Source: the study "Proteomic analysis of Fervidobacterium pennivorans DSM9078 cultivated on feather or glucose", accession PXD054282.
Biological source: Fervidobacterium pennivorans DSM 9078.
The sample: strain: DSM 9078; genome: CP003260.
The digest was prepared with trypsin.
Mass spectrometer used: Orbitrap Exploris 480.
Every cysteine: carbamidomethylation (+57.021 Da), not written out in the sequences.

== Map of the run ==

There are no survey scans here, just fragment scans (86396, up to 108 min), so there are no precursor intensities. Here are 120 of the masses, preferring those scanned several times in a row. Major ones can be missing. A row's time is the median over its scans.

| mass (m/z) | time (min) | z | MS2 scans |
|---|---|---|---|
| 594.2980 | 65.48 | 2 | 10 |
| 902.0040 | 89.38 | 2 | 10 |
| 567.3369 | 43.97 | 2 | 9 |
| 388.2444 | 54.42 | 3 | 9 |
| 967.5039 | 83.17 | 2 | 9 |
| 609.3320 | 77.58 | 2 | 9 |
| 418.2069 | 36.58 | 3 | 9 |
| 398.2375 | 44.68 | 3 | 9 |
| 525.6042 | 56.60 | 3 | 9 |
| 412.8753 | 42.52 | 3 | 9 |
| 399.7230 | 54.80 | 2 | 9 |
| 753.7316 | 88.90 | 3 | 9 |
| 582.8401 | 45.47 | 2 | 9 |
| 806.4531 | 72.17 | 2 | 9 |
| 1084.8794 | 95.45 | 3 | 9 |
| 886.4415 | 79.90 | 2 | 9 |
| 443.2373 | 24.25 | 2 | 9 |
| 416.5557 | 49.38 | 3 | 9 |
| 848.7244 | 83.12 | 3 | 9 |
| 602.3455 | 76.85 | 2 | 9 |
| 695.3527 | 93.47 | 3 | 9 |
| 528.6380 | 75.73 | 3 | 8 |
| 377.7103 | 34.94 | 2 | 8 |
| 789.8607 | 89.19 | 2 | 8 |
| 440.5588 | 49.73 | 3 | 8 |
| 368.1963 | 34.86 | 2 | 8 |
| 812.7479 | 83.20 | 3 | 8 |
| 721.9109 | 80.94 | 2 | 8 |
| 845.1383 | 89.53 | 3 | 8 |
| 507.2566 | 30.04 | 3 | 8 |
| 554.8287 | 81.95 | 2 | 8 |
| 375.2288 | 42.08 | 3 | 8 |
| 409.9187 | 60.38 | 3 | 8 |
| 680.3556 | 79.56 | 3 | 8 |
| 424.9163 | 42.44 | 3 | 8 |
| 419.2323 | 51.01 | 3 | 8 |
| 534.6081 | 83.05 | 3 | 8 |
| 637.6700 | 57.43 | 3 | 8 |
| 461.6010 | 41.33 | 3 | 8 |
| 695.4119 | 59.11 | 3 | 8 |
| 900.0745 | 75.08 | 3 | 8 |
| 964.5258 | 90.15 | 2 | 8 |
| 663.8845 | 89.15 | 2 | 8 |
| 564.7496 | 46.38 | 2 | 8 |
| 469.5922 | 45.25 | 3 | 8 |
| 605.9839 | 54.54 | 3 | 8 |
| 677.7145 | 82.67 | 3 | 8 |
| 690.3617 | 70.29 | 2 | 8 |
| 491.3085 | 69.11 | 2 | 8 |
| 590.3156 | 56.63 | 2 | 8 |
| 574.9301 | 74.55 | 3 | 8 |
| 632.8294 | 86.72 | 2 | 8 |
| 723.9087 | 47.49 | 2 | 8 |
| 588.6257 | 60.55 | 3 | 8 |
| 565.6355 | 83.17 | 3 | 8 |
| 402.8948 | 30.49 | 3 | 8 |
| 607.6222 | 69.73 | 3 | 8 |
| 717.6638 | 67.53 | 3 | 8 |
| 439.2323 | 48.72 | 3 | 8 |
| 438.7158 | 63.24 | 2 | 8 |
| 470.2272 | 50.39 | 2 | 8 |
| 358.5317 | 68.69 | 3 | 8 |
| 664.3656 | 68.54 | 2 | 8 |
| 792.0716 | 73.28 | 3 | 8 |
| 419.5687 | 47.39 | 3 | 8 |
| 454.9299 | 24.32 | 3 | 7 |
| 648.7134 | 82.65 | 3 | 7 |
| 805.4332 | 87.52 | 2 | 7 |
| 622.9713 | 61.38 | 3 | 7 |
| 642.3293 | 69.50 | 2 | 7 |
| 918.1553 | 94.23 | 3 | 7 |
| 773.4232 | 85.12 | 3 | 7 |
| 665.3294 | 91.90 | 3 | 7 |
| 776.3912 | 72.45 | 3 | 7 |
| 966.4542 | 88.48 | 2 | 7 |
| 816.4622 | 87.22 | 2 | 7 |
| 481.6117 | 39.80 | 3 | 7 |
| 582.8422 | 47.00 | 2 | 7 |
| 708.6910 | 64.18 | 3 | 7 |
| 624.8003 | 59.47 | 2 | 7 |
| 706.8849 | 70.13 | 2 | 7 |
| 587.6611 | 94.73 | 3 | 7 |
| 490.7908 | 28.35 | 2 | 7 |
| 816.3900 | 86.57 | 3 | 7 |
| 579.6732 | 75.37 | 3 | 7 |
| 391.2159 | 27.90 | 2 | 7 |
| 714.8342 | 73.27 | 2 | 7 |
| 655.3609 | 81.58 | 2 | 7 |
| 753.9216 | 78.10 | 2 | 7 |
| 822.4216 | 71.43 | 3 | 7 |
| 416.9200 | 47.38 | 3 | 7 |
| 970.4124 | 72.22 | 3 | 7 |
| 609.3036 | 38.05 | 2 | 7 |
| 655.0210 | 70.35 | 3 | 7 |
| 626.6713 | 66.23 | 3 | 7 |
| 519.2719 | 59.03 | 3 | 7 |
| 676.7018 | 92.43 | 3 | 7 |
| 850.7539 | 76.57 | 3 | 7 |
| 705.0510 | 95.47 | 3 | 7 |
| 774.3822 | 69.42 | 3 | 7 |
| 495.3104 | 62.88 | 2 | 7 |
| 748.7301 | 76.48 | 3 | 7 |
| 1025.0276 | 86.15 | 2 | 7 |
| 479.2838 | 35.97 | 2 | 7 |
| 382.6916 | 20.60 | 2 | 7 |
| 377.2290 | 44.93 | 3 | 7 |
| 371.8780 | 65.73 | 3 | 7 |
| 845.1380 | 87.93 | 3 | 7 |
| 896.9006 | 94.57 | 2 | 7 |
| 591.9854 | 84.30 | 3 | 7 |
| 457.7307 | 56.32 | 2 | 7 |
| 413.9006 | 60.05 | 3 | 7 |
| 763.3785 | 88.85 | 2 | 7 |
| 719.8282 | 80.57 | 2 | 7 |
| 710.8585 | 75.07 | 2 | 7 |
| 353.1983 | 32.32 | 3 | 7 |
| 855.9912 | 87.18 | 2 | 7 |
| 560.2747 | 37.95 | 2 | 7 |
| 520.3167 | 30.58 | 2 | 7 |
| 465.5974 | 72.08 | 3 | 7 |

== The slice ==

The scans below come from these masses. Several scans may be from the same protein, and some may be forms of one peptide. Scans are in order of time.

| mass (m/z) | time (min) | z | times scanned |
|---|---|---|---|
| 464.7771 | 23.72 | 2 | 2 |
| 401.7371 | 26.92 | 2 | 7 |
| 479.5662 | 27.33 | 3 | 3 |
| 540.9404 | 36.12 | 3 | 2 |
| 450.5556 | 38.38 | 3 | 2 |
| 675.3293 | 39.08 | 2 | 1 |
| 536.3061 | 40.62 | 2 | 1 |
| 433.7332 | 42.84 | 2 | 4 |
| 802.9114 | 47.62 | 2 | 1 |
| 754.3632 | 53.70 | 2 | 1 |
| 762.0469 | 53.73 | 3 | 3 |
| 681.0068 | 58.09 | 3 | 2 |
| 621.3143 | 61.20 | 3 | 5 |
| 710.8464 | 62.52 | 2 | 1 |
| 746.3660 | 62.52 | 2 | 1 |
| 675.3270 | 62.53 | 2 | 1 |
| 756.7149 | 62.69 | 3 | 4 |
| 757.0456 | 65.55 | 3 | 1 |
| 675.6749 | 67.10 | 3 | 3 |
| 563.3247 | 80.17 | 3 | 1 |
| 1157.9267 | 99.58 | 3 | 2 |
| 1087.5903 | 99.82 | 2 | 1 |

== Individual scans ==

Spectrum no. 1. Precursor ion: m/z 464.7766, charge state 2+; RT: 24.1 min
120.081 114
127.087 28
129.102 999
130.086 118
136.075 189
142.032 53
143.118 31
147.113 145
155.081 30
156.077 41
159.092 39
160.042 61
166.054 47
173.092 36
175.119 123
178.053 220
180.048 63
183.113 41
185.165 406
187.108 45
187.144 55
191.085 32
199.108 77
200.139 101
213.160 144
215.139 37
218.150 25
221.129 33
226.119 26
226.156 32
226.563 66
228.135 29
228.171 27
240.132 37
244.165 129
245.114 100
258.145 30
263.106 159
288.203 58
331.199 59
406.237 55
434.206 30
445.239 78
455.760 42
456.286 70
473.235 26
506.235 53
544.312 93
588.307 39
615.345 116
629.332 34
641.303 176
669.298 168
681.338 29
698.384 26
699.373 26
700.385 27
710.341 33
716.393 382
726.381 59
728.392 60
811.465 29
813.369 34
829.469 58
Peak labels: 147.11 (y1), 244.17 (y2), 331.20 (y3), 445.24 (y4), 544.31 (y5), 615.35 (y6), 716.39 (y7), 829.47 (y8), 213.16 (b2), 129.10 (y1-18), 130.09 (y1-17), 226.16 (y2-18), 698.38 (y7-18), 699.37 (y7-17), 811.47 (y8-18), 406.24 (y8-18(2+)), 185.17 (a2)
Ranked matches: {"VLTAVNSPK": 0.99}
Source protein: Serine-pyruvate aminotransferase/archaeal aspartate aminotransferase (Ferpe_0342, H9UAE0)

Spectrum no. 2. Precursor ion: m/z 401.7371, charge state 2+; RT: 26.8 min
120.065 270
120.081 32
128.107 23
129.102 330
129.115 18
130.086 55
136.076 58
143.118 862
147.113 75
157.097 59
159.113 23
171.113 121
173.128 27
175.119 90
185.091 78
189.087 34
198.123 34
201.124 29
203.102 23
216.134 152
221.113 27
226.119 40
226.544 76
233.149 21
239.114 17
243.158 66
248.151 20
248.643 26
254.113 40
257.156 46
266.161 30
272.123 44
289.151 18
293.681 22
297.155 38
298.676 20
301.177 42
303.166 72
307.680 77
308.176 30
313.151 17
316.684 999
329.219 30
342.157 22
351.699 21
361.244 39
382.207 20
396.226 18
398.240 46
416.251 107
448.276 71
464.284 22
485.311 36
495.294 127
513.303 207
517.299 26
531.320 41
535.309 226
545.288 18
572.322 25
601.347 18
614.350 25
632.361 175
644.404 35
Peak labels: 120.07 (y1), 233.15 (y2), 361.24 (y3), 448.28 (y4), 535.31 (y5), 632.36 (y6), 316.68 (y6(2+)), 171.11 (b2), 517.30 (y5-18), 614.35 (y6-18), 307.68 (y6-18(2+)), 143.12 (a2), 157.10 (internal PS-28), 185.09 (internal PS), 198.12 (internal SK-18), 216.13 (internal SK), 254.11 (internal PSS-18), 272.12 (internal PSS), 303.17 (internal SSK), 329.22 (internal SKL), 416.25 (internal SSKL), 513.30 (internal PSSKL)
Ranked matches: {"GIPSSKLT": 0.99}
Source protein: Serine-pyruvate aminotransferase/archaeal aspartate aminotransferase (Ferpe_0342, H9UAE0)

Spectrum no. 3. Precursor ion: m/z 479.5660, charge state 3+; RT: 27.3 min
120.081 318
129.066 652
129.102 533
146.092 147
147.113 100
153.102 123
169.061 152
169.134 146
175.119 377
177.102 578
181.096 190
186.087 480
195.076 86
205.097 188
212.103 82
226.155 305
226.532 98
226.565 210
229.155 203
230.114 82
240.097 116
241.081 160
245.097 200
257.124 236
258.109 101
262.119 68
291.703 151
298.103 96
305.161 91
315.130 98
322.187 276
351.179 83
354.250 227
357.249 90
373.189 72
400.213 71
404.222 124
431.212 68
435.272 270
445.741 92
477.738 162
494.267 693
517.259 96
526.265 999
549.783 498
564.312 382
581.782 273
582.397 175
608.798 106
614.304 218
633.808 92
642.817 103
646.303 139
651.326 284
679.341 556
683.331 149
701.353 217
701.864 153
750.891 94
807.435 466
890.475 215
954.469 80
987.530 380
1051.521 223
Peak labels: 175.12 (y1), 322.19 (y2), 435.27 (y3), 564.31 (y4), 679.34 (y5), 807.44 (y6), 404.22 (y6(2+)), 954.47 (y7), 477.74 (y7(2+)), 1051.52 (y8), 526.27 (y8(2+)), 683.33 (y11(2+)), 129.07 (b2), 257.12 (b3), 305.16 (y2-17), 890.48 (y7-64), 445.74 (y7-64(2+)), 987.53 (y8-64), 494.27 (y8-64(2+)), 517.26 (y8-18(2+)), 581.78 (y9-18(2+)), 646.30 (y10-17(2+)), 651.33 (y11-64(2+)), 240.10 (b3-17), 186.09 (internal GQ), 230.11 (internal QE-28), 245.10 (internal PM(ox)), 258.11 (internal QE), 315.13 (internal GQE), 373.19 (internal PM(ox)K), 120.08 (immonium F)
Ranked matches: {"AGQEPM(ox)KDEIFR": 0.99}
Source protein: Serine-pyruvate aminotransferase/archaeal aspartate aminotransferase (Ferpe_0342, H9UAE0)

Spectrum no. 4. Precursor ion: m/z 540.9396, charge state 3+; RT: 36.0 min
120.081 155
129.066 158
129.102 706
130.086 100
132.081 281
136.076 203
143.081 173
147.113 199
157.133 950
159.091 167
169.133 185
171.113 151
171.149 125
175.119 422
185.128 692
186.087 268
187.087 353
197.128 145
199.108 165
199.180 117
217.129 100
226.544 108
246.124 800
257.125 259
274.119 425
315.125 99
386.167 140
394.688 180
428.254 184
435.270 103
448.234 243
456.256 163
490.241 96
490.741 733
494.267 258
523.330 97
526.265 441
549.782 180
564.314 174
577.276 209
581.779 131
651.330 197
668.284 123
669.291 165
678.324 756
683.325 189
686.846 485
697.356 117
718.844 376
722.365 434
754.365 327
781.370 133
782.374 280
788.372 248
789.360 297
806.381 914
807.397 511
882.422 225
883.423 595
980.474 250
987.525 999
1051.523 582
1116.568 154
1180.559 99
Against scan 3, this peptide measures about 184.12 Da heavier. Recurring here: that scan's y1, y3, y4, y8, y8(2+) and y11(2+).
Peak labels: 175.12 (y1), 435.27 (y3), 564.31 (y4), 1051.52 (y8), 526.27 (y8(2+)), 1180.56 (y9), 683.33 (y11(2+)), 718.84 (y12(2+)), 754.37 (y13(2+)), 185.13 (b2), 987.53 (y8-64), 494.27 (y8-64(2+)), 1116.57 (y9-64), 581.78 (y9-18(2+)), 651.33 (y11-64(2+)), 686.85 (y12-64(2+)), 722.37 (y13-64(2+)), 157.13 (a2), 257.13 (internal AGQ), 386.17 (internal AGQE), 120.08 (immonium F)
Ranked matches: {"IAAGQEPM(ox)KDEIFR": 0.99}
Source protein: Serine-pyruvate aminotransferase/archaeal aspartate aminotransferase (Ferpe_0342, H9UAE0)

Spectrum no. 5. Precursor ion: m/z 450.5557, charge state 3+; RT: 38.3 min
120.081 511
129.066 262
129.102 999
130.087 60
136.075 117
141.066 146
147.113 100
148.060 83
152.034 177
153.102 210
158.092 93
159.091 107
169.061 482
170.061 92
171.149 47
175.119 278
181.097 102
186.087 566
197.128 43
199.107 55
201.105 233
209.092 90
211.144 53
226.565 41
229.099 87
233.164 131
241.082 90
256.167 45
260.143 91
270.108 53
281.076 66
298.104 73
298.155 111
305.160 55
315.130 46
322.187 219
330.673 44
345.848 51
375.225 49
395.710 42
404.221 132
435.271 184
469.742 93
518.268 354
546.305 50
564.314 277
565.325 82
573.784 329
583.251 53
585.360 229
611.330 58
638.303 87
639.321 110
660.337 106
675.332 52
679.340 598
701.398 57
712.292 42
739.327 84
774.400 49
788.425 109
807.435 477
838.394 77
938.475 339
Against scan 3, this peptide measures about 87.03 Da lighter. Recurring here: that scan's y1, y2, y3, y4, y5, y6 and y6(2+).
Peak labels: 175.12 (y1), 322.19 (y2), 435.27 (y3), 564.31 (y4), 679.34 (y5), 807.44 (y6), 404.22 (y6(2+)), 938.48 (y7), 469.74 (y7(2+)), 518.27 (y8(2+)), 345.85 (y8(3+)), 186.09 (b2), 315.13 (b3), 305.16 (y2-17), 546.31 (y4-18), 395.71 (y6-17(2+)), 573.78 (y9-18(2+)), 638.30 (y10-17(2+)), 169.06 (b2-17), 298.10 (b3-17), 158.09 (a2), 675.33 (prec(2+)), 201.11 (internal PM-28), 229.10 (internal PM), 260.14 (internal MK), 120.08 (immonium F)
Ranked matches: {"GQEPMKDEIFR": 0.99}
Source protein: Serine-pyruvate aminotransferase/archaeal aspartate aminotransferase (Ferpe_0342, H9UAE0)

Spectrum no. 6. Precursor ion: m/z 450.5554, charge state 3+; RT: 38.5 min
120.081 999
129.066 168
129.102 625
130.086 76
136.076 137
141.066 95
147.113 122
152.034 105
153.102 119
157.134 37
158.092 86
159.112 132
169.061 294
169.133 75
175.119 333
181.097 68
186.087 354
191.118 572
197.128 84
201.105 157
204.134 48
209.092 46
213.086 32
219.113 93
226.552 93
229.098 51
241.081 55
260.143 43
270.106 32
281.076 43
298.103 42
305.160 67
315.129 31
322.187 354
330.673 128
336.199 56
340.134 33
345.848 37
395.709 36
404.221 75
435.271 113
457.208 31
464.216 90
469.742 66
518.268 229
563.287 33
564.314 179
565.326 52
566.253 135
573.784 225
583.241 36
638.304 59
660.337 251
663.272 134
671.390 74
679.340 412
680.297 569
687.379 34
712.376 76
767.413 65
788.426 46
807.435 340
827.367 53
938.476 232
Same precursor as scan 5 and at about the same time. Recurring here: scan 5's y4, y5, y6, y6(2+), y7, y7(2+), y8(2+) and y8(3+).
Peak labels: 175.12 (y1), 322.19 (y2), 435.27 (y3), 564.31 (y4), 679.34 (y5), 807.44 (y6), 404.22 (y6(2+)), 938.48 (y7), 469.74 (y7(2+)), 518.27 (y8(2+)), 345.85 (y8(3+)), 186.09 (b2), 315.13 (b3), 305.16 (y2-17), 395.71 (y6-17(2+)), 573.78 (y9-18(2+)), 638.30 (y10-17(2+)), 169.06 (b2-17), 298.10 (b3-17), 158.09 (a2), 201.11 (internal PM-28), 229.10 (internal PM), 260.14 (internal MK), 120.08 (immonium F)
Ranked matches: {"GQEPMKDEIFR": 0.99}
Source protein: Serine-pyruvate aminotransferase/archaeal aspartate aminotransferase (Ferpe_0342, H9UAE0)

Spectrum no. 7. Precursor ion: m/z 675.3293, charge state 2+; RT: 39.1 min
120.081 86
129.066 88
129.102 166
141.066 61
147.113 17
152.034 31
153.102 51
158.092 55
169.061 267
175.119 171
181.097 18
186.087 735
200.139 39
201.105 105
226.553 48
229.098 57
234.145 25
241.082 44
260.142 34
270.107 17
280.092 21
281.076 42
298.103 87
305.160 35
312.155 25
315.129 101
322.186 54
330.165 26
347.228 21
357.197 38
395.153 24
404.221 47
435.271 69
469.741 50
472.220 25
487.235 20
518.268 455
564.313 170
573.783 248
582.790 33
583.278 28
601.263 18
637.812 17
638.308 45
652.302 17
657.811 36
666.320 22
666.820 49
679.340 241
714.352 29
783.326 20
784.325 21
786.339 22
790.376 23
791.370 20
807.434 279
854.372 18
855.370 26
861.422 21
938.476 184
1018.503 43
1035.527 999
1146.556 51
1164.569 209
The same neutral mass as scan 6, at another charge. Recurring here: scan 6's y3, y4, y5, y6, y6(2+), y7, y7(2+) and y8(2+).
Peak labels: 175.12 (y1), 322.19 (y2), 435.27 (y3), 564.31 (y4), 679.34 (y5), 807.43 (y6), 404.22 (y6(2+)), 938.48 (y7), 469.74 (y7(2+)), 1035.53 (y8), 518.27 (y8(2+)), 1164.57 (y9), 582.79 (y9(2+)), 186.09 (b2), 315.13 (b3), 786.34 (b7), 305.16 (y2-17), 1018.50 (y8-17), 1146.56 (y9-18), 573.78 (y9-18(2+)), 637.81 (y10-18(2+)), 638.31 (y10-17(2+)), 169.06 (b2-17), 298.10 (b3-17), 395.15 (b4-17), 158.09 (a2), 666.32 (prec-18(2+)), 666.82 (prec-17(2+)), 201.11 (internal PM-28), 229.10 (internal PM), 260.14 (internal MK), 357.20 (internal PMK), 472.22 (internal PMKD), 601.26 (internal PMKDE), 714.35 (internal PMKDEI), 120.08 (immonium F)
Ranked matches: {"GQEPMKDEIFR": 0.99}
Source protein: Serine-pyruvate aminotransferase/archaeal aspartate aminotransferase (Ferpe_0342, H9UAE0)

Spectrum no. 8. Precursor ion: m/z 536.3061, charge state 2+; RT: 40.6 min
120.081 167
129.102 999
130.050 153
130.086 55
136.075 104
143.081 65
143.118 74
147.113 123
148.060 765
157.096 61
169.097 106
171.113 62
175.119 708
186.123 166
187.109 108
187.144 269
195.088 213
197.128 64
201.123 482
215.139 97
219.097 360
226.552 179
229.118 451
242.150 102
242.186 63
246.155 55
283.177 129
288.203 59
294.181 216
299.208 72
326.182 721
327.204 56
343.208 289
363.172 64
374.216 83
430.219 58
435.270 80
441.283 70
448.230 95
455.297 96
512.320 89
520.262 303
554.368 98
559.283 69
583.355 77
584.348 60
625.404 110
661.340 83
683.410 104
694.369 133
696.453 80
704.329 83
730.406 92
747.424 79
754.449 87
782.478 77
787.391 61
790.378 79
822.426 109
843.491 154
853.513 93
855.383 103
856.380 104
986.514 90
Peak labels: 148.06 (y1), 219.10 (y2), 730.41 (y8), 843.49 (y9), 229.12 (b2), 683.41 (b7), 782.48 (b8), 853.51 (b9), 130.05 (y1-18), 201.12 (a2), 242.15 (internal VAA), 299.21 (internal IGK), 327.20 (internal GVVA)
Ranked matches: {"VEIGKGVVAAE": 0.99}
Source protein: Serine-pyruvate aminotransferase/archaeal aspartate aminotransferase (Ferpe_0342, H9UAE0)

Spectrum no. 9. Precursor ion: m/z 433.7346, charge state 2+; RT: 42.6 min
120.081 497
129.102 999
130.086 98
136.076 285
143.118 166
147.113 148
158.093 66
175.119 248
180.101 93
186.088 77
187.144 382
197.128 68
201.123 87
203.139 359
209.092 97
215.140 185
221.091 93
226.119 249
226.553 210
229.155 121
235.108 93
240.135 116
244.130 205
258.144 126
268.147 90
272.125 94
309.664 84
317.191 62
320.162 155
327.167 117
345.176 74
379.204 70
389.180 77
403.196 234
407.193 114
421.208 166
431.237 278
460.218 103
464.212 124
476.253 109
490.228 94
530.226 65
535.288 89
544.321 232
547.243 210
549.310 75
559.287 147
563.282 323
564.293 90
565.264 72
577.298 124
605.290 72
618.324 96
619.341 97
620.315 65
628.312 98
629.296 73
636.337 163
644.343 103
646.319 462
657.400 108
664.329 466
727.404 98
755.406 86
Peak labels: 203.14 (y2), 244.13 (b2), 407.19 (b3), 464.21 (b4), 563.28 (b5), 664.33 (b6), 226.12 (b2-18), 389.18 (b3-18), 646.32 (b6-18), 535.29 (a5), 636.34 (a6), 240.14 (internal GVT-18), 258.14 (internal GVT), 320.16 (internal YGV), 421.21 (internal YGVT), 136.08 (immonium Y)
Ranked matches: {"DKYGVTIA": 0.95}
Source protein: Serine-pyruvate aminotransferase/archaeal aspartate aminotransferase (Ferpe_0342, H9UAE0)

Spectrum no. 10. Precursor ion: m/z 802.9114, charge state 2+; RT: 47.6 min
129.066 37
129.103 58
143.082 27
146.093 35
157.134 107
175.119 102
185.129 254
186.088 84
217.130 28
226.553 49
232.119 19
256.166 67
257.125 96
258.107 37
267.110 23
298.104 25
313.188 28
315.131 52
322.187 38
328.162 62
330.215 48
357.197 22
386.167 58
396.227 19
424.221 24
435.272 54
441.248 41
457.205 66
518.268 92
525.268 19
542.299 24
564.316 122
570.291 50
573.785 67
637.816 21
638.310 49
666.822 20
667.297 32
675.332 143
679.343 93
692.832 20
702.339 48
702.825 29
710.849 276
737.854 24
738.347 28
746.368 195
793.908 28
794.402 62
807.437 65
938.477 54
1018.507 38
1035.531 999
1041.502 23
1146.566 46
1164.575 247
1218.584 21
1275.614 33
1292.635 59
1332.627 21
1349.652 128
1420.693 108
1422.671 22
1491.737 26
Relative to scan 4, the neutral mass is about 15.99 Da lighter. Recurring here: scan 4's b2, y1, y3 and y4. Shifted by that mass, divided by the ion's charge: that scan's y8 to 1035.53, y8(2+) to 518.27, y9 to 1164.58, y11(2+) to 675.33, y12(2+) to 710.85.
Peak labels: 175.12 (y1), 322.19 (y2), 435.27 (y3), 564.32 (y4), 679.34 (y5), 807.44 (y6), 938.48 (y7), 1035.53 (y8), 518.27 (y8(2+)), 1164.58 (y9), 1292.64 (y10), 1349.65 (y11), 675.33 (y11(2+)), 1420.69 (y12), 710.85 (y12(2+)), 1491.74 (y13), 746.37 (y13(2+)), 185.13 (b2), 256.17 (b3), 313.19 (b4), 441.25 (b5), 570.29 (b6), 1041.50 (b10), 1018.51 (y8-17), 1146.57 (y9-18), 573.79 (y9-18(2+)), 1275.61 (y10-17), 637.82 (y10-18(2+)), 638.31 (y10-17(2+)), 1332.63 (y11-17), 666.82 (y11-17(2+)), 702.34 (y12-17(2+)), 737.85 (y13-17(2+)), 424.22 (b5-17), 157.13 (a2), 542.30 (a6), 793.91 (prec-18(2+)), 794.40 (prec-17(2+)), 129.07 (internal AG), 143.08 (internal AA), 186.09 (internal GQ), 257.13 (internal AGQ), 258.11 (internal QE), 315.13 (internal GQE), 328.16 (internal AAGQ), 357.20 (internal PMK), 386.17 (internal AGQE)
Ranked matches: {"IAAGQEPMKDEIFR": 0.99}
Source protein: Serine-pyruvate aminotransferase/archaeal aspartate aminotransferase (Ferpe_0342, H9UAE0)

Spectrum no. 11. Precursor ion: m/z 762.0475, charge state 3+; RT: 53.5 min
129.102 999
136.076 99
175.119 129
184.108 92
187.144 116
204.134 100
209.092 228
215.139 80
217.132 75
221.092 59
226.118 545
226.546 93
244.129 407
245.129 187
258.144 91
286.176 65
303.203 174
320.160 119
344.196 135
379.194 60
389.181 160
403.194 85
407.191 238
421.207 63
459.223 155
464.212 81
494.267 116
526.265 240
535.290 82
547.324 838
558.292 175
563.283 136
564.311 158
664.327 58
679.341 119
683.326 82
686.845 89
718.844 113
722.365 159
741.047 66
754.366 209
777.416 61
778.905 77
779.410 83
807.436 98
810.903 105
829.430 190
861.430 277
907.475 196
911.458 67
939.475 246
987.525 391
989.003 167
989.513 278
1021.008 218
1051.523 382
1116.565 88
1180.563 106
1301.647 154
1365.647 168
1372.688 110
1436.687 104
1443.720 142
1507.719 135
Against scan 4, the neutral mass is about 663.32 Da heavier. Shared peaks include scan 4's y1, y4, y8, y8(2+), y9, y11(2+), y12(2+) and y13(2+).
Peak labels: 175.12 (y1), 564.31 (y4), 679.34 (y5), 807.44 (y6), 1051.52 (y8), 526.27 (y8(2+)), 1180.56 (y9), 1365.65 (y11), 683.33 (y11(2+)), 1436.69 (y12), 718.84 (y12(2+)), 1507.72 (y13), 754.37 (y13(2+)), 810.90 (y14(2+)), 861.43 (y15(2+)), 939.48 (y17(2+)), 1021.01 (y18(2+)), 244.13 (b2), 407.19 (b3), 464.21 (b4), 563.28 (b5), 664.33 (b6), 777.42 (b7), 987.53 (y8-64), 494.27 (y8-64(2+)), 1116.57 (y9-64), 1301.65 (y11-64), 1372.69 (y12-64), 686.85 (y12-64(2+)), 1443.72 (y13-64), 722.37 (y13-64(2+)), 778.91 (y14-64(2+)), 829.43 (y15-64(2+)), 907.48 (y17-64(2+)), 989.00 (y18-64(2+)), 226.12 (b2-18), 389.18 (b3-18), 379.19 (a3), 535.29 (a5), 187.14 (internal TI-28), 215.14 (internal TI), 221.09 (internal YG), 258.14 (internal GVT), 286.18 (internal TIA), 320.16 (internal YGV), 421.21 (internal YGVT), 136.08 (immonium Y), 779.41 (y14-64(2+) 13C), 989.51 (y18-64(2+) 13C)
Ranked matches: {"DKYGVTIAAGQEPM(ox)KDEIFR": 0.99}
Source protein: Serine-pyruvate aminotransferase/archaeal aspartate aminotransferase (Ferpe_0342, H9UAE0)

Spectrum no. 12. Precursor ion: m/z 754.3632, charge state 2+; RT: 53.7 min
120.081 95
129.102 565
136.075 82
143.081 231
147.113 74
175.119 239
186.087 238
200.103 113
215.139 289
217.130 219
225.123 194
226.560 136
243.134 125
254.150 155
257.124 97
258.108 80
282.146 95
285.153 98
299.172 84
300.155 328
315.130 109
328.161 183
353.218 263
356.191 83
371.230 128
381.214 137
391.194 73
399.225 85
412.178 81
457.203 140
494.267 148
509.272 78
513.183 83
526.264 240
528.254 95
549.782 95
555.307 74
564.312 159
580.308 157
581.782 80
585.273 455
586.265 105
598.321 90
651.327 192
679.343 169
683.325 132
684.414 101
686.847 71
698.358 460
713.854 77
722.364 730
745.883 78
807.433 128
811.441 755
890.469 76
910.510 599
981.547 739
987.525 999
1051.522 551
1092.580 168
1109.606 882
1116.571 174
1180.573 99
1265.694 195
Against scan 3, this peptide measures about 71.04 Da heavier. Shared peaks include scan 3's y1, y4, y5, y6, y8, y8(2+) and y11(2+). Shifted by that mass: scan 3's b2 to 200.10 (b3 here), b3 to 328.16 (b4 here).
Peak labels: 175.12 (y1), 564.31 (y4), 679.34 (y5), 807.43 (y6), 1051.52 (y8), 526.26 (y8(2+)), 1180.57 (y9), 683.33 (y11(2+)), 143.08 (b2), 200.10 (b3), 328.16 (b4), 457.20 (b5), 890.47 (y7-64), 987.53 (y8-64), 494.27 (y8-64(2+)), 1116.57 (y9-64), 581.78 (y9-18(2+)), 651.33 (y11-64(2+)), 722.36 (prec-64(2+)), 120.08 (immonium F)
Ranked matches: {"AAGQEPM(ox)KDEIFR": 0.98}
Source protein: Serine-pyruvate aminotransferase/archaeal aspartate aminotransferase (Ferpe_0342, H9UAE0)

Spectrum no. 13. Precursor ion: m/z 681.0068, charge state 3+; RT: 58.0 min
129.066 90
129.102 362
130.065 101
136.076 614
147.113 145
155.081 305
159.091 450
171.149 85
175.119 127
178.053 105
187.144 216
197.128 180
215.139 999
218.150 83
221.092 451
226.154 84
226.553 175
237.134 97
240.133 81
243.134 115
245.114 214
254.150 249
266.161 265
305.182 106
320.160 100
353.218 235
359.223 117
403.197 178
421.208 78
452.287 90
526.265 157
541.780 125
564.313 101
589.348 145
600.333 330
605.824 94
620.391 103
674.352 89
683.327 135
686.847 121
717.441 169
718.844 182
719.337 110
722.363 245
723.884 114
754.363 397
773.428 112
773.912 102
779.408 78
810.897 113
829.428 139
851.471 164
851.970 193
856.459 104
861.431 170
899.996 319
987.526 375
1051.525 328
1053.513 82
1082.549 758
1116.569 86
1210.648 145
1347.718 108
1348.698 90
Compared with scan 11, the neutral mass is about 243.12 Da lighter. The peaks in common include that scan's y1, y4, y8, y8(2+), y11(2+), y12(2+) and y13(2+). Moved by the same mass: that scan's b4 to 221.09 (b2 here), b5 to 320.16 (b3 here), b6 to 421.21 (b4 here).
Peak labels: 175.12 (y1), 564.31 (y4), 1051.53 (y8), 526.27 (y8(2+)), 683.33 (y11(2+)), 718.84 (y12(2+)), 754.36 (y13(2+)), 221.09 (b2), 320.16 (b3), 421.21 (b4), 987.53 (y8-64), 1116.57 (y9-64), 686.85 (y12-64(2+)), 722.36 (y13-64(2+)), 403.20 (b4-18), 136.08 (immonium Y)
Ranked matches: {"YGVTIAAGQEPM(ox)KDEIFR": 0.98}
Source protein: Serine-pyruvate aminotransferase/archaeal aspartate aminotransferase (Ferpe_0342, H9UAE0)
Looks chimeric with: EIPGVVVHKPEGAFYLSAK (3+), giving 147.11 (y1), 218.15 (y2), 243.13 (b2), 305.18 (y3), 856.46 (y8), 1082.55 (y10), 1210.65 (y11)

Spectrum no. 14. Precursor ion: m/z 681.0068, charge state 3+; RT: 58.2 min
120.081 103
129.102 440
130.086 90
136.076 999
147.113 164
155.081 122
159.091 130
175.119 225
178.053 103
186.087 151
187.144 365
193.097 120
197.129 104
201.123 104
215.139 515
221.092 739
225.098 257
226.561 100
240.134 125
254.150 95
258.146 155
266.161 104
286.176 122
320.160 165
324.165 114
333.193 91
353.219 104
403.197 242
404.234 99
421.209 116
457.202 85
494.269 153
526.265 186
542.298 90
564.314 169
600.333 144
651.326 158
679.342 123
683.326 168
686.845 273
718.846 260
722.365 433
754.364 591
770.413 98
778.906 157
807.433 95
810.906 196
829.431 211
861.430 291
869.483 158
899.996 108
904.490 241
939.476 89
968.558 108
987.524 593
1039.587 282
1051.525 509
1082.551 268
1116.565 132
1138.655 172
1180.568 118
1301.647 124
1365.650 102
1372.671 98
Same precursor as scan 13 and at about the same time. The peaks in common include that scan's b4, y1, y4, y8, y8(2+), y11(2+), y12(2+) and y13(2+).
Peak labels: 175.12 (y1), 564.31 (y4), 679.34 (y5), 807.43 (y6), 1051.53 (y8), 526.27 (y8(2+)), 1180.57 (y9), 1365.65 (y11), 683.33 (y11(2+)), 718.85 (y12(2+)), 754.36 (y13(2+)), 810.91 (y14(2+)), 939.48 (y17(2+)), 221.09 (b2), 320.16 (b3), 421.21 (b4), 987.52 (y8-64), 494.27 (y8-64(2+)), 1116.57 (y9-64), 1301.65 (y11-64), 651.33 (y11-64(2+)), 686.85 (y12-64(2+)), 722.37 (y13-64(2+)), 778.91 (y14-64(2+)), 403.20 (b4-18), 193.10 (a2), 186.09 (internal GQ), 187.14 (internal TI-28), 197.13 (internal TI-18), 201.12 (internal VT), 215.14 (internal TI), 240.13 (internal GVT-18), 258.15 (internal GVT), 286.18 (internal TIA), 120.08 (immonium F), 136.08 (immonium Y)
Ranked matches: {"YGVTIAAGQEPM(ox)KDEIFR": 0.99}
Source protein: Serine-pyruvate aminotransferase/archaeal aspartate aminotransferase (Ferpe_0342, H9UAE0)

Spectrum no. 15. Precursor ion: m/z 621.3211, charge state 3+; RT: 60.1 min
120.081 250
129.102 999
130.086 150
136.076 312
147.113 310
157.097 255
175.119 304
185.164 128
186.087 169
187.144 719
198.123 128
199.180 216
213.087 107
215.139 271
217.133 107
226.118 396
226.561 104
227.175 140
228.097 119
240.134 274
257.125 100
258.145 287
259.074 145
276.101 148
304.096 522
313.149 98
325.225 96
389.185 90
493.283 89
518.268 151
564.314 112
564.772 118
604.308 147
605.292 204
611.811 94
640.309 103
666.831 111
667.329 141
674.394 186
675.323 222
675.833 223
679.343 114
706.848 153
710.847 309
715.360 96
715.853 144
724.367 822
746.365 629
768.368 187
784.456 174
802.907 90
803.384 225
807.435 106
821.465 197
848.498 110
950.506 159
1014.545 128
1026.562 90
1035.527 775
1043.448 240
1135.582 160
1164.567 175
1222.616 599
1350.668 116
Relative to scan 10, the neutral mass is about 257.13 Da heavier. The peaks in common include scan 10's y5, y6, y8, y8(2+), y9, y11(2+), y12(2+) and y13(2+).
Peak labels: 175.12 (y1), 564.31 (y4), 679.34 (y5), 807.44 (y6), 1035.53 (y8), 518.27 (y8(2+)), 1164.57 (y9), 675.32 (y11(2+)), 710.85 (y12(2+)), 746.37 (y13(2+)), 802.91 (y14(2+)), 157.10 (b2), 258.15 (b3), 240.13 (b3-18), 129.10 (a2), 257.13 (internal AGQ), 120.08 (immonium F)
Ranked matches: {"GVTIAAGQEPMKDEIFR": 0.99}
Source protein: Serine-pyruvate aminotransferase/archaeal aspartate aminotransferase (Ferpe_0342, H9UAE0)

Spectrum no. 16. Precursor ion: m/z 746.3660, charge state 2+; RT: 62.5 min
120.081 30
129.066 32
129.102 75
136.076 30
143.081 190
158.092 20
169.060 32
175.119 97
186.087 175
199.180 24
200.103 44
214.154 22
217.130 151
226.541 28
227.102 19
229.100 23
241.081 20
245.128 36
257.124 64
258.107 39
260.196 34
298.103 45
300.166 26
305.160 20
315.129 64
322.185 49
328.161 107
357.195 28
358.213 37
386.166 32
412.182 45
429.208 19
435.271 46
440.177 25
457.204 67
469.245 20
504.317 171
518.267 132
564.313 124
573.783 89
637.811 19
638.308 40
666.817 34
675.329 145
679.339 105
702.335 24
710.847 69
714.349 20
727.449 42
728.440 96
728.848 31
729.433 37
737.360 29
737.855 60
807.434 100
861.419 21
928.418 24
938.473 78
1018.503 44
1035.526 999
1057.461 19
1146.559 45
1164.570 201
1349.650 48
Relative to scan 12, this peptide measures about 15.99 Da lighter. The peaks in common include that scan's b2, b3, b4, b5, y1, y4, y5 and y6. Moved by the same mass, divided by the ion's charge: scan 12's y8 to 1035.53, y8(2+) to 518.27, y9 to 1164.57, y11(2+) to 675.33.
Peak labels: 175.12 (y1), 322.19 (y2), 435.27 (y3), 564.31 (y4), 679.34 (y5), 807.43 (y6), 938.47 (y7), 1035.53 (y8), 518.27 (y8(2+)), 1164.57 (y9), 1349.65 (y11), 675.33 (y11(2+)), 710.85 (y12(2+)), 143.08 (b2), 200.10 (b3), 328.16 (b4), 457.20 (b5), 928.42 (b9), 1057.46 (b10), 158.09 (y1-17), 305.16 (y2-17), 1018.50 (y8-17), 1146.56 (y9-18), 573.78 (y9-18(2+)), 637.81 (y10-18(2+)), 638.31 (y10-17(2+)), 666.82 (y11-17(2+)), 702.34 (y12-17(2+)), 440.18 (b5-17), 300.17 (a4), 429.21 (a5), 737.36 (prec-18(2+)), 737.86 (prec-17(2+)), 129.07 (internal AG), 186.09 (internal GQ), 227.10 (internal EP), 229.10 (internal PM), 257.12 (internal AGQ), 258.11 (internal QE), 315.13 (internal GQE), 357.20 (internal PMK), 386.17 (internal AGQE), 412.18 (internal GQEP), 714.35 (internal PMKDEI), 120.08 (immonium F)
Ranked matches: {"AAGQEPMKDEIFR": 0.99}
Source protein: Serine-pyruvate aminotransferase/archaeal aspartate aminotransferase (Ferpe_0342, H9UAE0)

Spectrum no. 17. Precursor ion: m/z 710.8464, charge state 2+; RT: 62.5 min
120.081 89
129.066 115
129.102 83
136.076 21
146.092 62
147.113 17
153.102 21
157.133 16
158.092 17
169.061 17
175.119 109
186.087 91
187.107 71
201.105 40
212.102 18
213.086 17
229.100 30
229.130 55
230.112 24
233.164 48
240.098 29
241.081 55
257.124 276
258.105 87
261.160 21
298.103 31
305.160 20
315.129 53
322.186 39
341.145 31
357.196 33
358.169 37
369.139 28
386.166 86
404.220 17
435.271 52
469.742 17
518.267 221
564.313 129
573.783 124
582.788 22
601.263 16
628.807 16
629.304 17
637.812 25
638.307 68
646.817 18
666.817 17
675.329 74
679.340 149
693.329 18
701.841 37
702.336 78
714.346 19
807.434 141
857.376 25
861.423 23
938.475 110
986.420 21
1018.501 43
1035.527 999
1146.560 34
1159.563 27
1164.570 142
Compared with scan 3, this peptide measures about 16.00 Da lighter. Recurring here: that scan's b3, y1, y2, y3, y4, y5, y6 and y6(2+). Shifted by that mass, divided by the ion's charge: scan 3's y7 to 938.48, y7(2+) to 469.74, y8 to 1035.53, y8(2+) to 518.27, y11(2+) to 675.33.
Peak labels: 175.12 (y1), 322.19 (y2), 435.27 (y3), 564.31 (y4), 679.34 (y5), 807.43 (y6), 404.22 (y6(2+)), 938.48 (y7), 469.74 (y7(2+)), 1035.53 (y8), 518.27 (y8(2+)), 1164.57 (y9), 582.79 (y9(2+)), 646.82 (y10(2+)), 675.33 (y11(2+)), 129.07 (b2), 257.12 (b3), 386.17 (b4), 857.38 (b8), 986.42 (b9), 158.09 (y1-17), 305.16 (y2-17), 1018.50 (y8-17), 1146.56 (y9-18), 573.78 (y9-18(2+)), 637.81 (y10-18(2+)), 638.31 (y10-17(2+)), 666.82 (y11-17(2+)), 240.10 (b3-17), 369.14 (b4-17), 229.13 (a3), 358.17 (a4), 701.84 (prec-18(2+)), 702.34 (prec-17(2+)), 186.09 (internal GQ), 201.11 (internal PM-28), 229.10 (internal PM), 233.16 (internal IF-28), 261.16 (internal IF), 315.13 (internal GQE), 357.20 (internal PMK), 601.26 (internal PMKDE), 714.35 (internal PMKDEI), 120.08 (immonium F)
Ranked matches: {"AGQEPMKDEIFR": 0.99}
Source protein: Serine-pyruvate aminotransferase/archaeal aspartate aminotransferase (Ferpe_0342, H9UAE0)

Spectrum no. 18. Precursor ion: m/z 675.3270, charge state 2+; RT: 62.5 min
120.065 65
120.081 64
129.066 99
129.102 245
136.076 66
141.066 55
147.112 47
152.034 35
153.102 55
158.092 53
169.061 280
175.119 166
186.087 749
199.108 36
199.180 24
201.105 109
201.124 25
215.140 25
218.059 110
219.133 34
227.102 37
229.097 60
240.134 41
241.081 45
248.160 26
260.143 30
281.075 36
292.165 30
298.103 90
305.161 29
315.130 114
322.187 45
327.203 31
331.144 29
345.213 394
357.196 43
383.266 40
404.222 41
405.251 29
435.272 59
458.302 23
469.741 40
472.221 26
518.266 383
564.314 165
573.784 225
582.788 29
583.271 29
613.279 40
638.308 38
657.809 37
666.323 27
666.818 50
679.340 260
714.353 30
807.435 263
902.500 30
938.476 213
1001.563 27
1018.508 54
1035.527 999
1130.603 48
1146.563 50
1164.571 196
The same precursor as scan 7, but 23 min later. Shared peaks include scan 7's y6, y6(2+), y7, y7(2+), y8, y8(2+), y9 and y9(2+).
Peak labels: 175.12 (y1), 322.19 (y2), 435.27 (y3), 564.31 (y4), 679.34 (y5), 807.44 (y6), 404.22 (y6(2+)), 938.48 (y7), 469.74 (y7(2+)), 1035.53 (y8), 518.27 (y8(2+)), 1164.57 (y9), 582.79 (y9(2+)), 186.09 (b2), 315.13 (b3), 305.16 (y2-17), 1018.51 (y8-17), 1146.56 (y9-18), 573.78 (y9-18(2+)), 638.31 (y10-17(2+)), 169.06 (b2-17), 298.10 (b3-17), 158.09 (a2), 666.32 (prec-18(2+)), 666.82 (prec-17(2+)), 199.11 (internal EP-28), 227.10 (internal EP), 260.14 (internal MK), 357.20 (internal PMK), 472.22 (internal PMKD), 714.35 (internal PMKDEI), 120.08 (immonium F)
Ranked matches: {"GQEPMKDEIFR": 0.99}
Source protein: Serine-pyruvate aminotransferase/archaeal aspartate aminotransferase (Ferpe_0342, H9UAE0)

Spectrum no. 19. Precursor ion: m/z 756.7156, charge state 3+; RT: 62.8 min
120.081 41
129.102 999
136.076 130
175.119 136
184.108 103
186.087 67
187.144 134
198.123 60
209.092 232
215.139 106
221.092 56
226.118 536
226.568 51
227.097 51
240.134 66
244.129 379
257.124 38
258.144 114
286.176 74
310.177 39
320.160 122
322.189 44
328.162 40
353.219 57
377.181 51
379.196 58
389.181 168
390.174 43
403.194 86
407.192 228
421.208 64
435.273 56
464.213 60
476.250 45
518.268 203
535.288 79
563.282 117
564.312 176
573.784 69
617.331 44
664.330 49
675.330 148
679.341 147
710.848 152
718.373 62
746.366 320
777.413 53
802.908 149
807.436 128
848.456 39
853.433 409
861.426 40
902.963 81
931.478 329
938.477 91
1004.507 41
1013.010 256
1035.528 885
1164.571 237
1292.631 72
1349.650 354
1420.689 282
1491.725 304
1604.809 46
Relative to scan 11, this peptide measures about 16.00 Da lighter. Shared peaks include that scan's b4, b5, b6, b7, y1, y4, y5 and y6. Moved by the same mass, divided by the ion's charge: that scan's y8 to 1035.53, y8(2+) to 518.27, y9 to 1164.57, y11 to 1349.65, y11(2+) to 675.33.
Peak labels: 175.12 (y1), 322.19 (y2), 435.27 (y3), 564.31 (y4), 679.34 (y5), 807.44 (y6), 938.48 (y7), 1035.53 (y8), 518.27 (y8(2+)), 1164.57 (y9), 1292.63 (y10), 1349.65 (y11), 675.33 (y11(2+)), 1420.69 (y12), 710.85 (y12(2+)), 1491.73 (y13), 746.37 (y13(2+)), 1604.81 (y14), 802.91 (y14(2+)), 853.43 (y15(2+)), 902.96 (y16(2+)), 931.48 (y17(2+)), 1013.01 (y18(2+)), 718.37 (y19(3+)), 244.13 (b2), 407.19 (b3), 464.21 (b4), 563.28 (b5), 664.33 (b6), 777.41 (b7), 848.46 (b8), 573.78 (y9-18(2+)), 226.12 (b2-18), 389.18 (b3-18), 379.20 (a3), 535.29 (a5), 186.09 (internal GQ), 187.14 (internal TI-28), 215.14 (internal TI), 221.09 (internal YG), 240.13 (internal GVT-18), 257.12 (internal AGQ), 258.14 (internal GVT), 286.18 (internal TIA), 320.16 (internal YGV), 328.16 (internal AAGQ), 421.21 (internal YGVT), 120.08 (immonium F), 136.08 (immonium Y)
Ranked matches: {"DKYGVTIAAGQEPMKDEIFR": 0.99}
Source protein: Serine-pyruvate aminotransferase/archaeal aspartate aminotransferase (Ferpe_0342, H9UAE0)

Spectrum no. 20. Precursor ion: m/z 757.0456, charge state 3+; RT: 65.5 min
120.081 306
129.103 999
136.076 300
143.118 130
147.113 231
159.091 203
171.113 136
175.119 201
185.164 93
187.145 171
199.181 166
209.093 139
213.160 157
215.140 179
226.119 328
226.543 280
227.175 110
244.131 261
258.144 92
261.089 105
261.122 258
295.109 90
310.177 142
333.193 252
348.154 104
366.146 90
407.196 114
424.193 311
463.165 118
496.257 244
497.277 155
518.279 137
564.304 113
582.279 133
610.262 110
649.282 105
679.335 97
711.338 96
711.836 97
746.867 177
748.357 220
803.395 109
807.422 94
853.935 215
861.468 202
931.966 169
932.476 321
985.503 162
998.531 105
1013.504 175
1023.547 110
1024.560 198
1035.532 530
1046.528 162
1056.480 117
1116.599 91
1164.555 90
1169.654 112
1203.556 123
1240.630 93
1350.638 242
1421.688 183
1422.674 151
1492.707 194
Against scan 19, the neutral mass is about 0.99 Da heavier. Recurring here: scan 19's b3, y1, y4, y5, y6, y8, y8(2+) and y9. Shifted by that mass, divided by the ion's charge: scan 19's y11 to 1350.64, y12 to 1421.69, y12(2+) to 711.34, y13 to 1492.71, y13(2+) to 746.87.
Peak labels: 175.12 (y1), 564.30 (y4), 679.34 (y5), 807.42 (y6), 1035.53 (y8), 518.28 (y8(2+)), 1164.56 (y9), 1350.64 (y11), 1421.69 (y12), 711.34 (y12(2+)), 1492.71 (y13), 746.87 (y13(2+)), 803.40 (y14(2+)), 853.94 (y15(2+)), 931.97 (y17(2+)), 1013.50 (y18(2+)), 244.13 (b2), 407.20 (b3), 226.12 (b2-18), 258.14 (internal GVT), 120.08 (immonium F), 136.08 (immonium Y), 711.84 (y12(2+) 13C), 932.48 (y17(2+) 13C)
Ranked matches: {"DKYGVTIAAGQ(deam)EPMKDEIFR": 0.95}
Source protein: Serine-pyruvate aminotransferase/archaeal aspartate aminotransferase (Ferpe_0342, H9UAE0)

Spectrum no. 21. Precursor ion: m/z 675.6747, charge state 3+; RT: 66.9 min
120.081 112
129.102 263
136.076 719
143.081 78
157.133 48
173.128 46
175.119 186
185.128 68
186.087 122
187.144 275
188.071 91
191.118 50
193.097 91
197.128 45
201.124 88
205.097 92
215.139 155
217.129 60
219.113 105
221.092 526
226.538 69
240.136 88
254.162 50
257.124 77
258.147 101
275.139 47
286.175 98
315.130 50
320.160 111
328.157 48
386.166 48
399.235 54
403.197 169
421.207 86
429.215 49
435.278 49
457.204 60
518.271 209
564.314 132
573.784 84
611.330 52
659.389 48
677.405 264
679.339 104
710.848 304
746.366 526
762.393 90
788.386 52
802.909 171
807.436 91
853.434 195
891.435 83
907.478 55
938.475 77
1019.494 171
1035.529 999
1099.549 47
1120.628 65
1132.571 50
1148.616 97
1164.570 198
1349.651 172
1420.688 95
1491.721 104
Relative to scan 13, the neutral mass is about 16.00 Da lighter. Shared peaks include scan 13's b2, b3, b4, y1 and y4. Shifted by that mass, divided by the ion's charge: scan 13's y8 to 1035.53, y8(2+) to 518.27, y12(2+) to 710.85, y13(2+) to 746.37.
Peak labels: 175.12 (y1), 564.31 (y4), 679.34 (y5), 807.44 (y6), 938.48 (y7), 1035.53 (y8), 518.27 (y8(2+)), 1164.57 (y9), 1349.65 (y11), 1420.69 (y12), 710.85 (y12(2+)), 1491.72 (y13), 746.37 (y13(2+)), 802.91 (y14(2+)), 853.43 (y15(2+)), 221.09 (b2), 320.16 (b3), 421.21 (b4), 573.78 (y9-18(2+)), 403.20 (b4-18), 193.10 (a2), 143.08 (internal AA), 157.13 (internal IA-28), 173.13 (internal VT-28), 185.13 (internal IA), 186.09 (internal GQ), 187.14 (internal TI-28), 197.13 (internal TI-18), 201.12 (internal VT), 215.14 (internal TI), 240.14 (internal GVT-18), 257.12 (internal AGQ), 258.15 (internal GVT), 286.18 (internal TIA), 315.13 (internal GQE), 386.17 (internal AGQE), 120.08 (immonium F), 136.08 (immonium Y)
Ranked matches: {"YGVTIAAGQEPMKDEIFR": 0.99}
Source protein: Serine-pyruvate aminotransferase/archaeal aspartate aminotransferase (Ferpe_0342, H9UAE0)

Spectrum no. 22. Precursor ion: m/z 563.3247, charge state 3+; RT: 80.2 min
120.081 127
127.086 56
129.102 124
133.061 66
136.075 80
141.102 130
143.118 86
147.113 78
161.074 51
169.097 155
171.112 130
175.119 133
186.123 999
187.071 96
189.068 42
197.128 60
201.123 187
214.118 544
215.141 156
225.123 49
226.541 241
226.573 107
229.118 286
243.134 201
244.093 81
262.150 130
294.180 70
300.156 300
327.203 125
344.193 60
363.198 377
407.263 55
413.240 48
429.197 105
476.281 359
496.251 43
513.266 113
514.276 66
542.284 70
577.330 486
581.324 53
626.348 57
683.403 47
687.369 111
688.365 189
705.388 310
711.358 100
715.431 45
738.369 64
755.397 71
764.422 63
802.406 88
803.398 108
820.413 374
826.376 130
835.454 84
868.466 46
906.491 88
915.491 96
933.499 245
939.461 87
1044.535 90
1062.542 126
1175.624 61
Against scan 8, this peptide measures about 616.35 Da heavier. Shared peaks include scan 8's b2 and b7. Shifted by that mass: that scan's y1 to 764.42 (y6 here), y2 to 835.45 (y7 here).
Peak labels: 147.11 (y1), 294.18 (y2), 407.26 (y3), 764.42 (y6), 835.45 (y7), 906.49 (y8), 581.32 (y11(2+)), 229.12 (b2), 683.40 (b7), 129.10 (y1-18), 201.12 (a2), 120.08 (immonium F)
Ranked matches: {"VEIGKGVVAAEEVLFK": 0.90}
Source protein: Serine-pyruvate aminotransferase/archaeal aspartate aminotransferase (Ferpe_0342, H9UAE0)

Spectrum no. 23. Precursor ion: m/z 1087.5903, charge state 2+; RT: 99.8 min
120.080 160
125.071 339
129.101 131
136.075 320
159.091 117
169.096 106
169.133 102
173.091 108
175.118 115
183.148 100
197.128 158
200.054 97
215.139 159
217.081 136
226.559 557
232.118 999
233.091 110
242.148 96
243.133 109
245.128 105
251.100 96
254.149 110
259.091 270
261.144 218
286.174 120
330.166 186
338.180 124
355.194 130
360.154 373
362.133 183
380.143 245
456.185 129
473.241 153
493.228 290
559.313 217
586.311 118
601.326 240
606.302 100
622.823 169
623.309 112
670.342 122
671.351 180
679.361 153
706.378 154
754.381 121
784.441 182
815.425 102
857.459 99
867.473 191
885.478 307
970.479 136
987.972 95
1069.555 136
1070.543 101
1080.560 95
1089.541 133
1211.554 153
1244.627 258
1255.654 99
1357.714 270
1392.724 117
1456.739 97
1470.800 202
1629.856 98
Peak labels: 261.14 (y2), 338.18 (b3), 671.35 (b6), 784.44 (b7), 885.48 (b8), 1244.63 (b11), 622.82 (b11(2+)), 1357.71 (b12), 679.36 (b12(2+)), 1470.80 (b13), 243.13 (y2-18), 867.47 (b8-18), 286.17 (internal ITA), 360.15 (internal PFD), 473.24 (internal PFDI), 120.08 (immonium F), 136.08 (immonium Y)
Ranked matches: {"ISHLGYLTPFDIITGITALE": 0.90}
Source protein: Serine-pyruvate aminotransferase/archaeal aspartate aminotransferase (Ferpe_0342, H9UAE0)

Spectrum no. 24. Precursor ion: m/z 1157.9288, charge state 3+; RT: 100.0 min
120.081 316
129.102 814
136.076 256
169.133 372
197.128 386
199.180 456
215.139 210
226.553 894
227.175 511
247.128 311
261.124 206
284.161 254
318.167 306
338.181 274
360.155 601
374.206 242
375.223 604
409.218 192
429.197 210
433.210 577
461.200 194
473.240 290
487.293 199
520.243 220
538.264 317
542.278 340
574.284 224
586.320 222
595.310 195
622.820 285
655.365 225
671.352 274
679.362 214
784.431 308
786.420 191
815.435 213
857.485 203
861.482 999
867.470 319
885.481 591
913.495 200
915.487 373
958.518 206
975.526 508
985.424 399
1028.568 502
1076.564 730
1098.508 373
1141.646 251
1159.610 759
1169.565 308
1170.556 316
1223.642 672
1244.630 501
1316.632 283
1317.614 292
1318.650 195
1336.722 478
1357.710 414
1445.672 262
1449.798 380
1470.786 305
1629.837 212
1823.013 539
Relative to scan 23, the neutral mass is about 1297.60 Da heavier. Shared peaks include scan 23's b6, b7, b8, b11, b11(2+), b12, b12(2+) and b13.
Peak labels: 247.13 (y2), 375.22 (y3), 595.31 (y5), 985.42 (y8), 1098.51 (y9), 1169.57 (y10), 1316.63 (y11), 1445.67 (y12), 338.18 (b3), 671.35 (b6), 784.43 (b7), 885.48 (b8), 1244.63 (b11), 622.82 (b11(2+)), 1357.71 (b12), 679.36 (b12(2+)), 1470.79 (b13), 786.42 (b14(2+)), 867.47 (b8-18), 857.49 (a8), 360.16 (internal PFD), 461.20 (internal TPFD), 473.24 (internal PFDI), 586.32 (internal PFDII), 120.08 (immonium F), 136.08 (immonium Y)
Ranked matches: {"ISHLGYLTPFDIITGITALEFALNEM(ox)GYKVE": 0.99}
Source protein: Serine-pyruvate aminotransferase/archaeal aspartate aminotransferase (Ferpe_0342, H9UAE0)

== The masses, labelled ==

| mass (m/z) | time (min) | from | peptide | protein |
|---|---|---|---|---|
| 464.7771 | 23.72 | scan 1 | VLTAVNSPK | Serine-pyruvate aminotransferase/archaeal aspartate aminotransferase (H9UAE0) |
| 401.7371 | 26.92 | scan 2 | GIPSSKLT | Serine-pyruvate aminotransferase/archaeal aspartate aminotransferase (H9UAE0) |
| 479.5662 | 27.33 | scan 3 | AGQEPM(ox)KDEIFR | Serine-pyruvate aminotransferase/archaeal aspartate aminotransferase (H9UAE0) |
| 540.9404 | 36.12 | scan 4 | IAAGQEPM(ox)KDEIFR | Serine-pyruvate aminotransferase/archaeal aspartate aminotransferase (H9UAE0) |
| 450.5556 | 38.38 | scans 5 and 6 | GQEPMKDEIFR | Serine-pyruvate aminotransferase/archaeal aspartate aminotransferase (H9UAE0) |
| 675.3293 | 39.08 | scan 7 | GQEPMKDEIFR | Serine-pyruvate aminotransferase/archaeal aspartate aminotransferase (H9UAE0) |
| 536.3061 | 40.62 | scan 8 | VEIGKGVVAAE | Serine-pyruvate aminotransferase/archaeal aspartate aminotransferase (H9UAE0) |
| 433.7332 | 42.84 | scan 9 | DKYGVTIA | Serine-pyruvate aminotransferase/archaeal aspartate aminotransferase (H9UAE0) |
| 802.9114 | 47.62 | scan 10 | IAAGQEPMKDEIFR | Serine-pyruvate aminotransferase/archaeal aspartate aminotransferase (H9UAE0) |
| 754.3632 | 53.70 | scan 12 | AAGQEPM(ox)KDEIFR | Serine-pyruvate aminotransferase/archaeal aspartate aminotransferase (H9UAE0) |
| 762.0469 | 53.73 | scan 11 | DKYGVTIAAGQEPM(ox)KDEIFR | Serine-pyruvate aminotransferase/archaeal aspartate aminotransferase (H9UAE0) |
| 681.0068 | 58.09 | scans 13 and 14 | YGVTIAAGQEPM(ox)KDEIFR | Serine-pyruvate aminotransferase/archaeal aspartate aminotransferase (H9UAE0) |
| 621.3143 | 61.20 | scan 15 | GVTIAAGQEPMKDEIFR | Serine-pyruvate aminotransferase/archaeal aspartate aminotransferase (H9UAE0) |
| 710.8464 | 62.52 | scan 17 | AGQEPMKDEIFR | Serine-pyruvate aminotransferase/archaeal aspartate aminotransferase (H9UAE0) |
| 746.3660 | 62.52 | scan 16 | AAGQEPMKDEIFR | Serine-pyruvate aminotransferase/archaeal aspartate aminotransferase (H9UAE0) |
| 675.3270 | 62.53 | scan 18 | GQEPMKDEIFR | Serine-pyruvate aminotransferase/archaeal aspartate aminotransferase (H9UAE0) |
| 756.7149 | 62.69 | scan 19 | DKYGVTIAAGQEPMKDEIFR | Serine-pyruvate aminotransferase/archaeal aspartate aminotransferase (H9UAE0) |
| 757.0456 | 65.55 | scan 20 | DKYGVTIAAGQ(deam)EPMKDEIFR | Serine-pyruvate aminotransferase/archaeal aspartate aminotransferase (H9UAE0) |
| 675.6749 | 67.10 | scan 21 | YGVTIAAGQEPMKDEIFR | Serine-pyruvate aminotransferase/archaeal aspartate aminotransferase (H9UAE0) |
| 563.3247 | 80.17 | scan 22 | VEIGKGVVAAEEVLFK | Serine-pyruvate aminotransferase/archaeal aspartate aminotransferase (H9UAE0) |
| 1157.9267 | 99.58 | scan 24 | ISHLGYLTPFDIITGITALEFALNEM(ox)GYKVE | Serine-pyruvate aminotransferase/archaeal aspartate aminotransferase (H9UAE0) |
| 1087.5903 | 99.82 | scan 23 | ISHLGYLTPFDIITGITALE | Serine-pyruvate aminotransferase/archaeal aspartate aminotransferase (H9UAE0) |

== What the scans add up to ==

- Scans 1, 2, 3, 4, 5, 6, 7, 8, 9, 10, 11, 12, 13, 14, 15, 16, 17, 18, 19, 20, 21, 22, 23 and 24: 14 peptides of Serine-pyruvate aminotransferase/archaeal aspartate aminotransferase (Ferpe_0342, H9UAE0). These scans cover residues 291-307 and 312-376 of its 380 residues.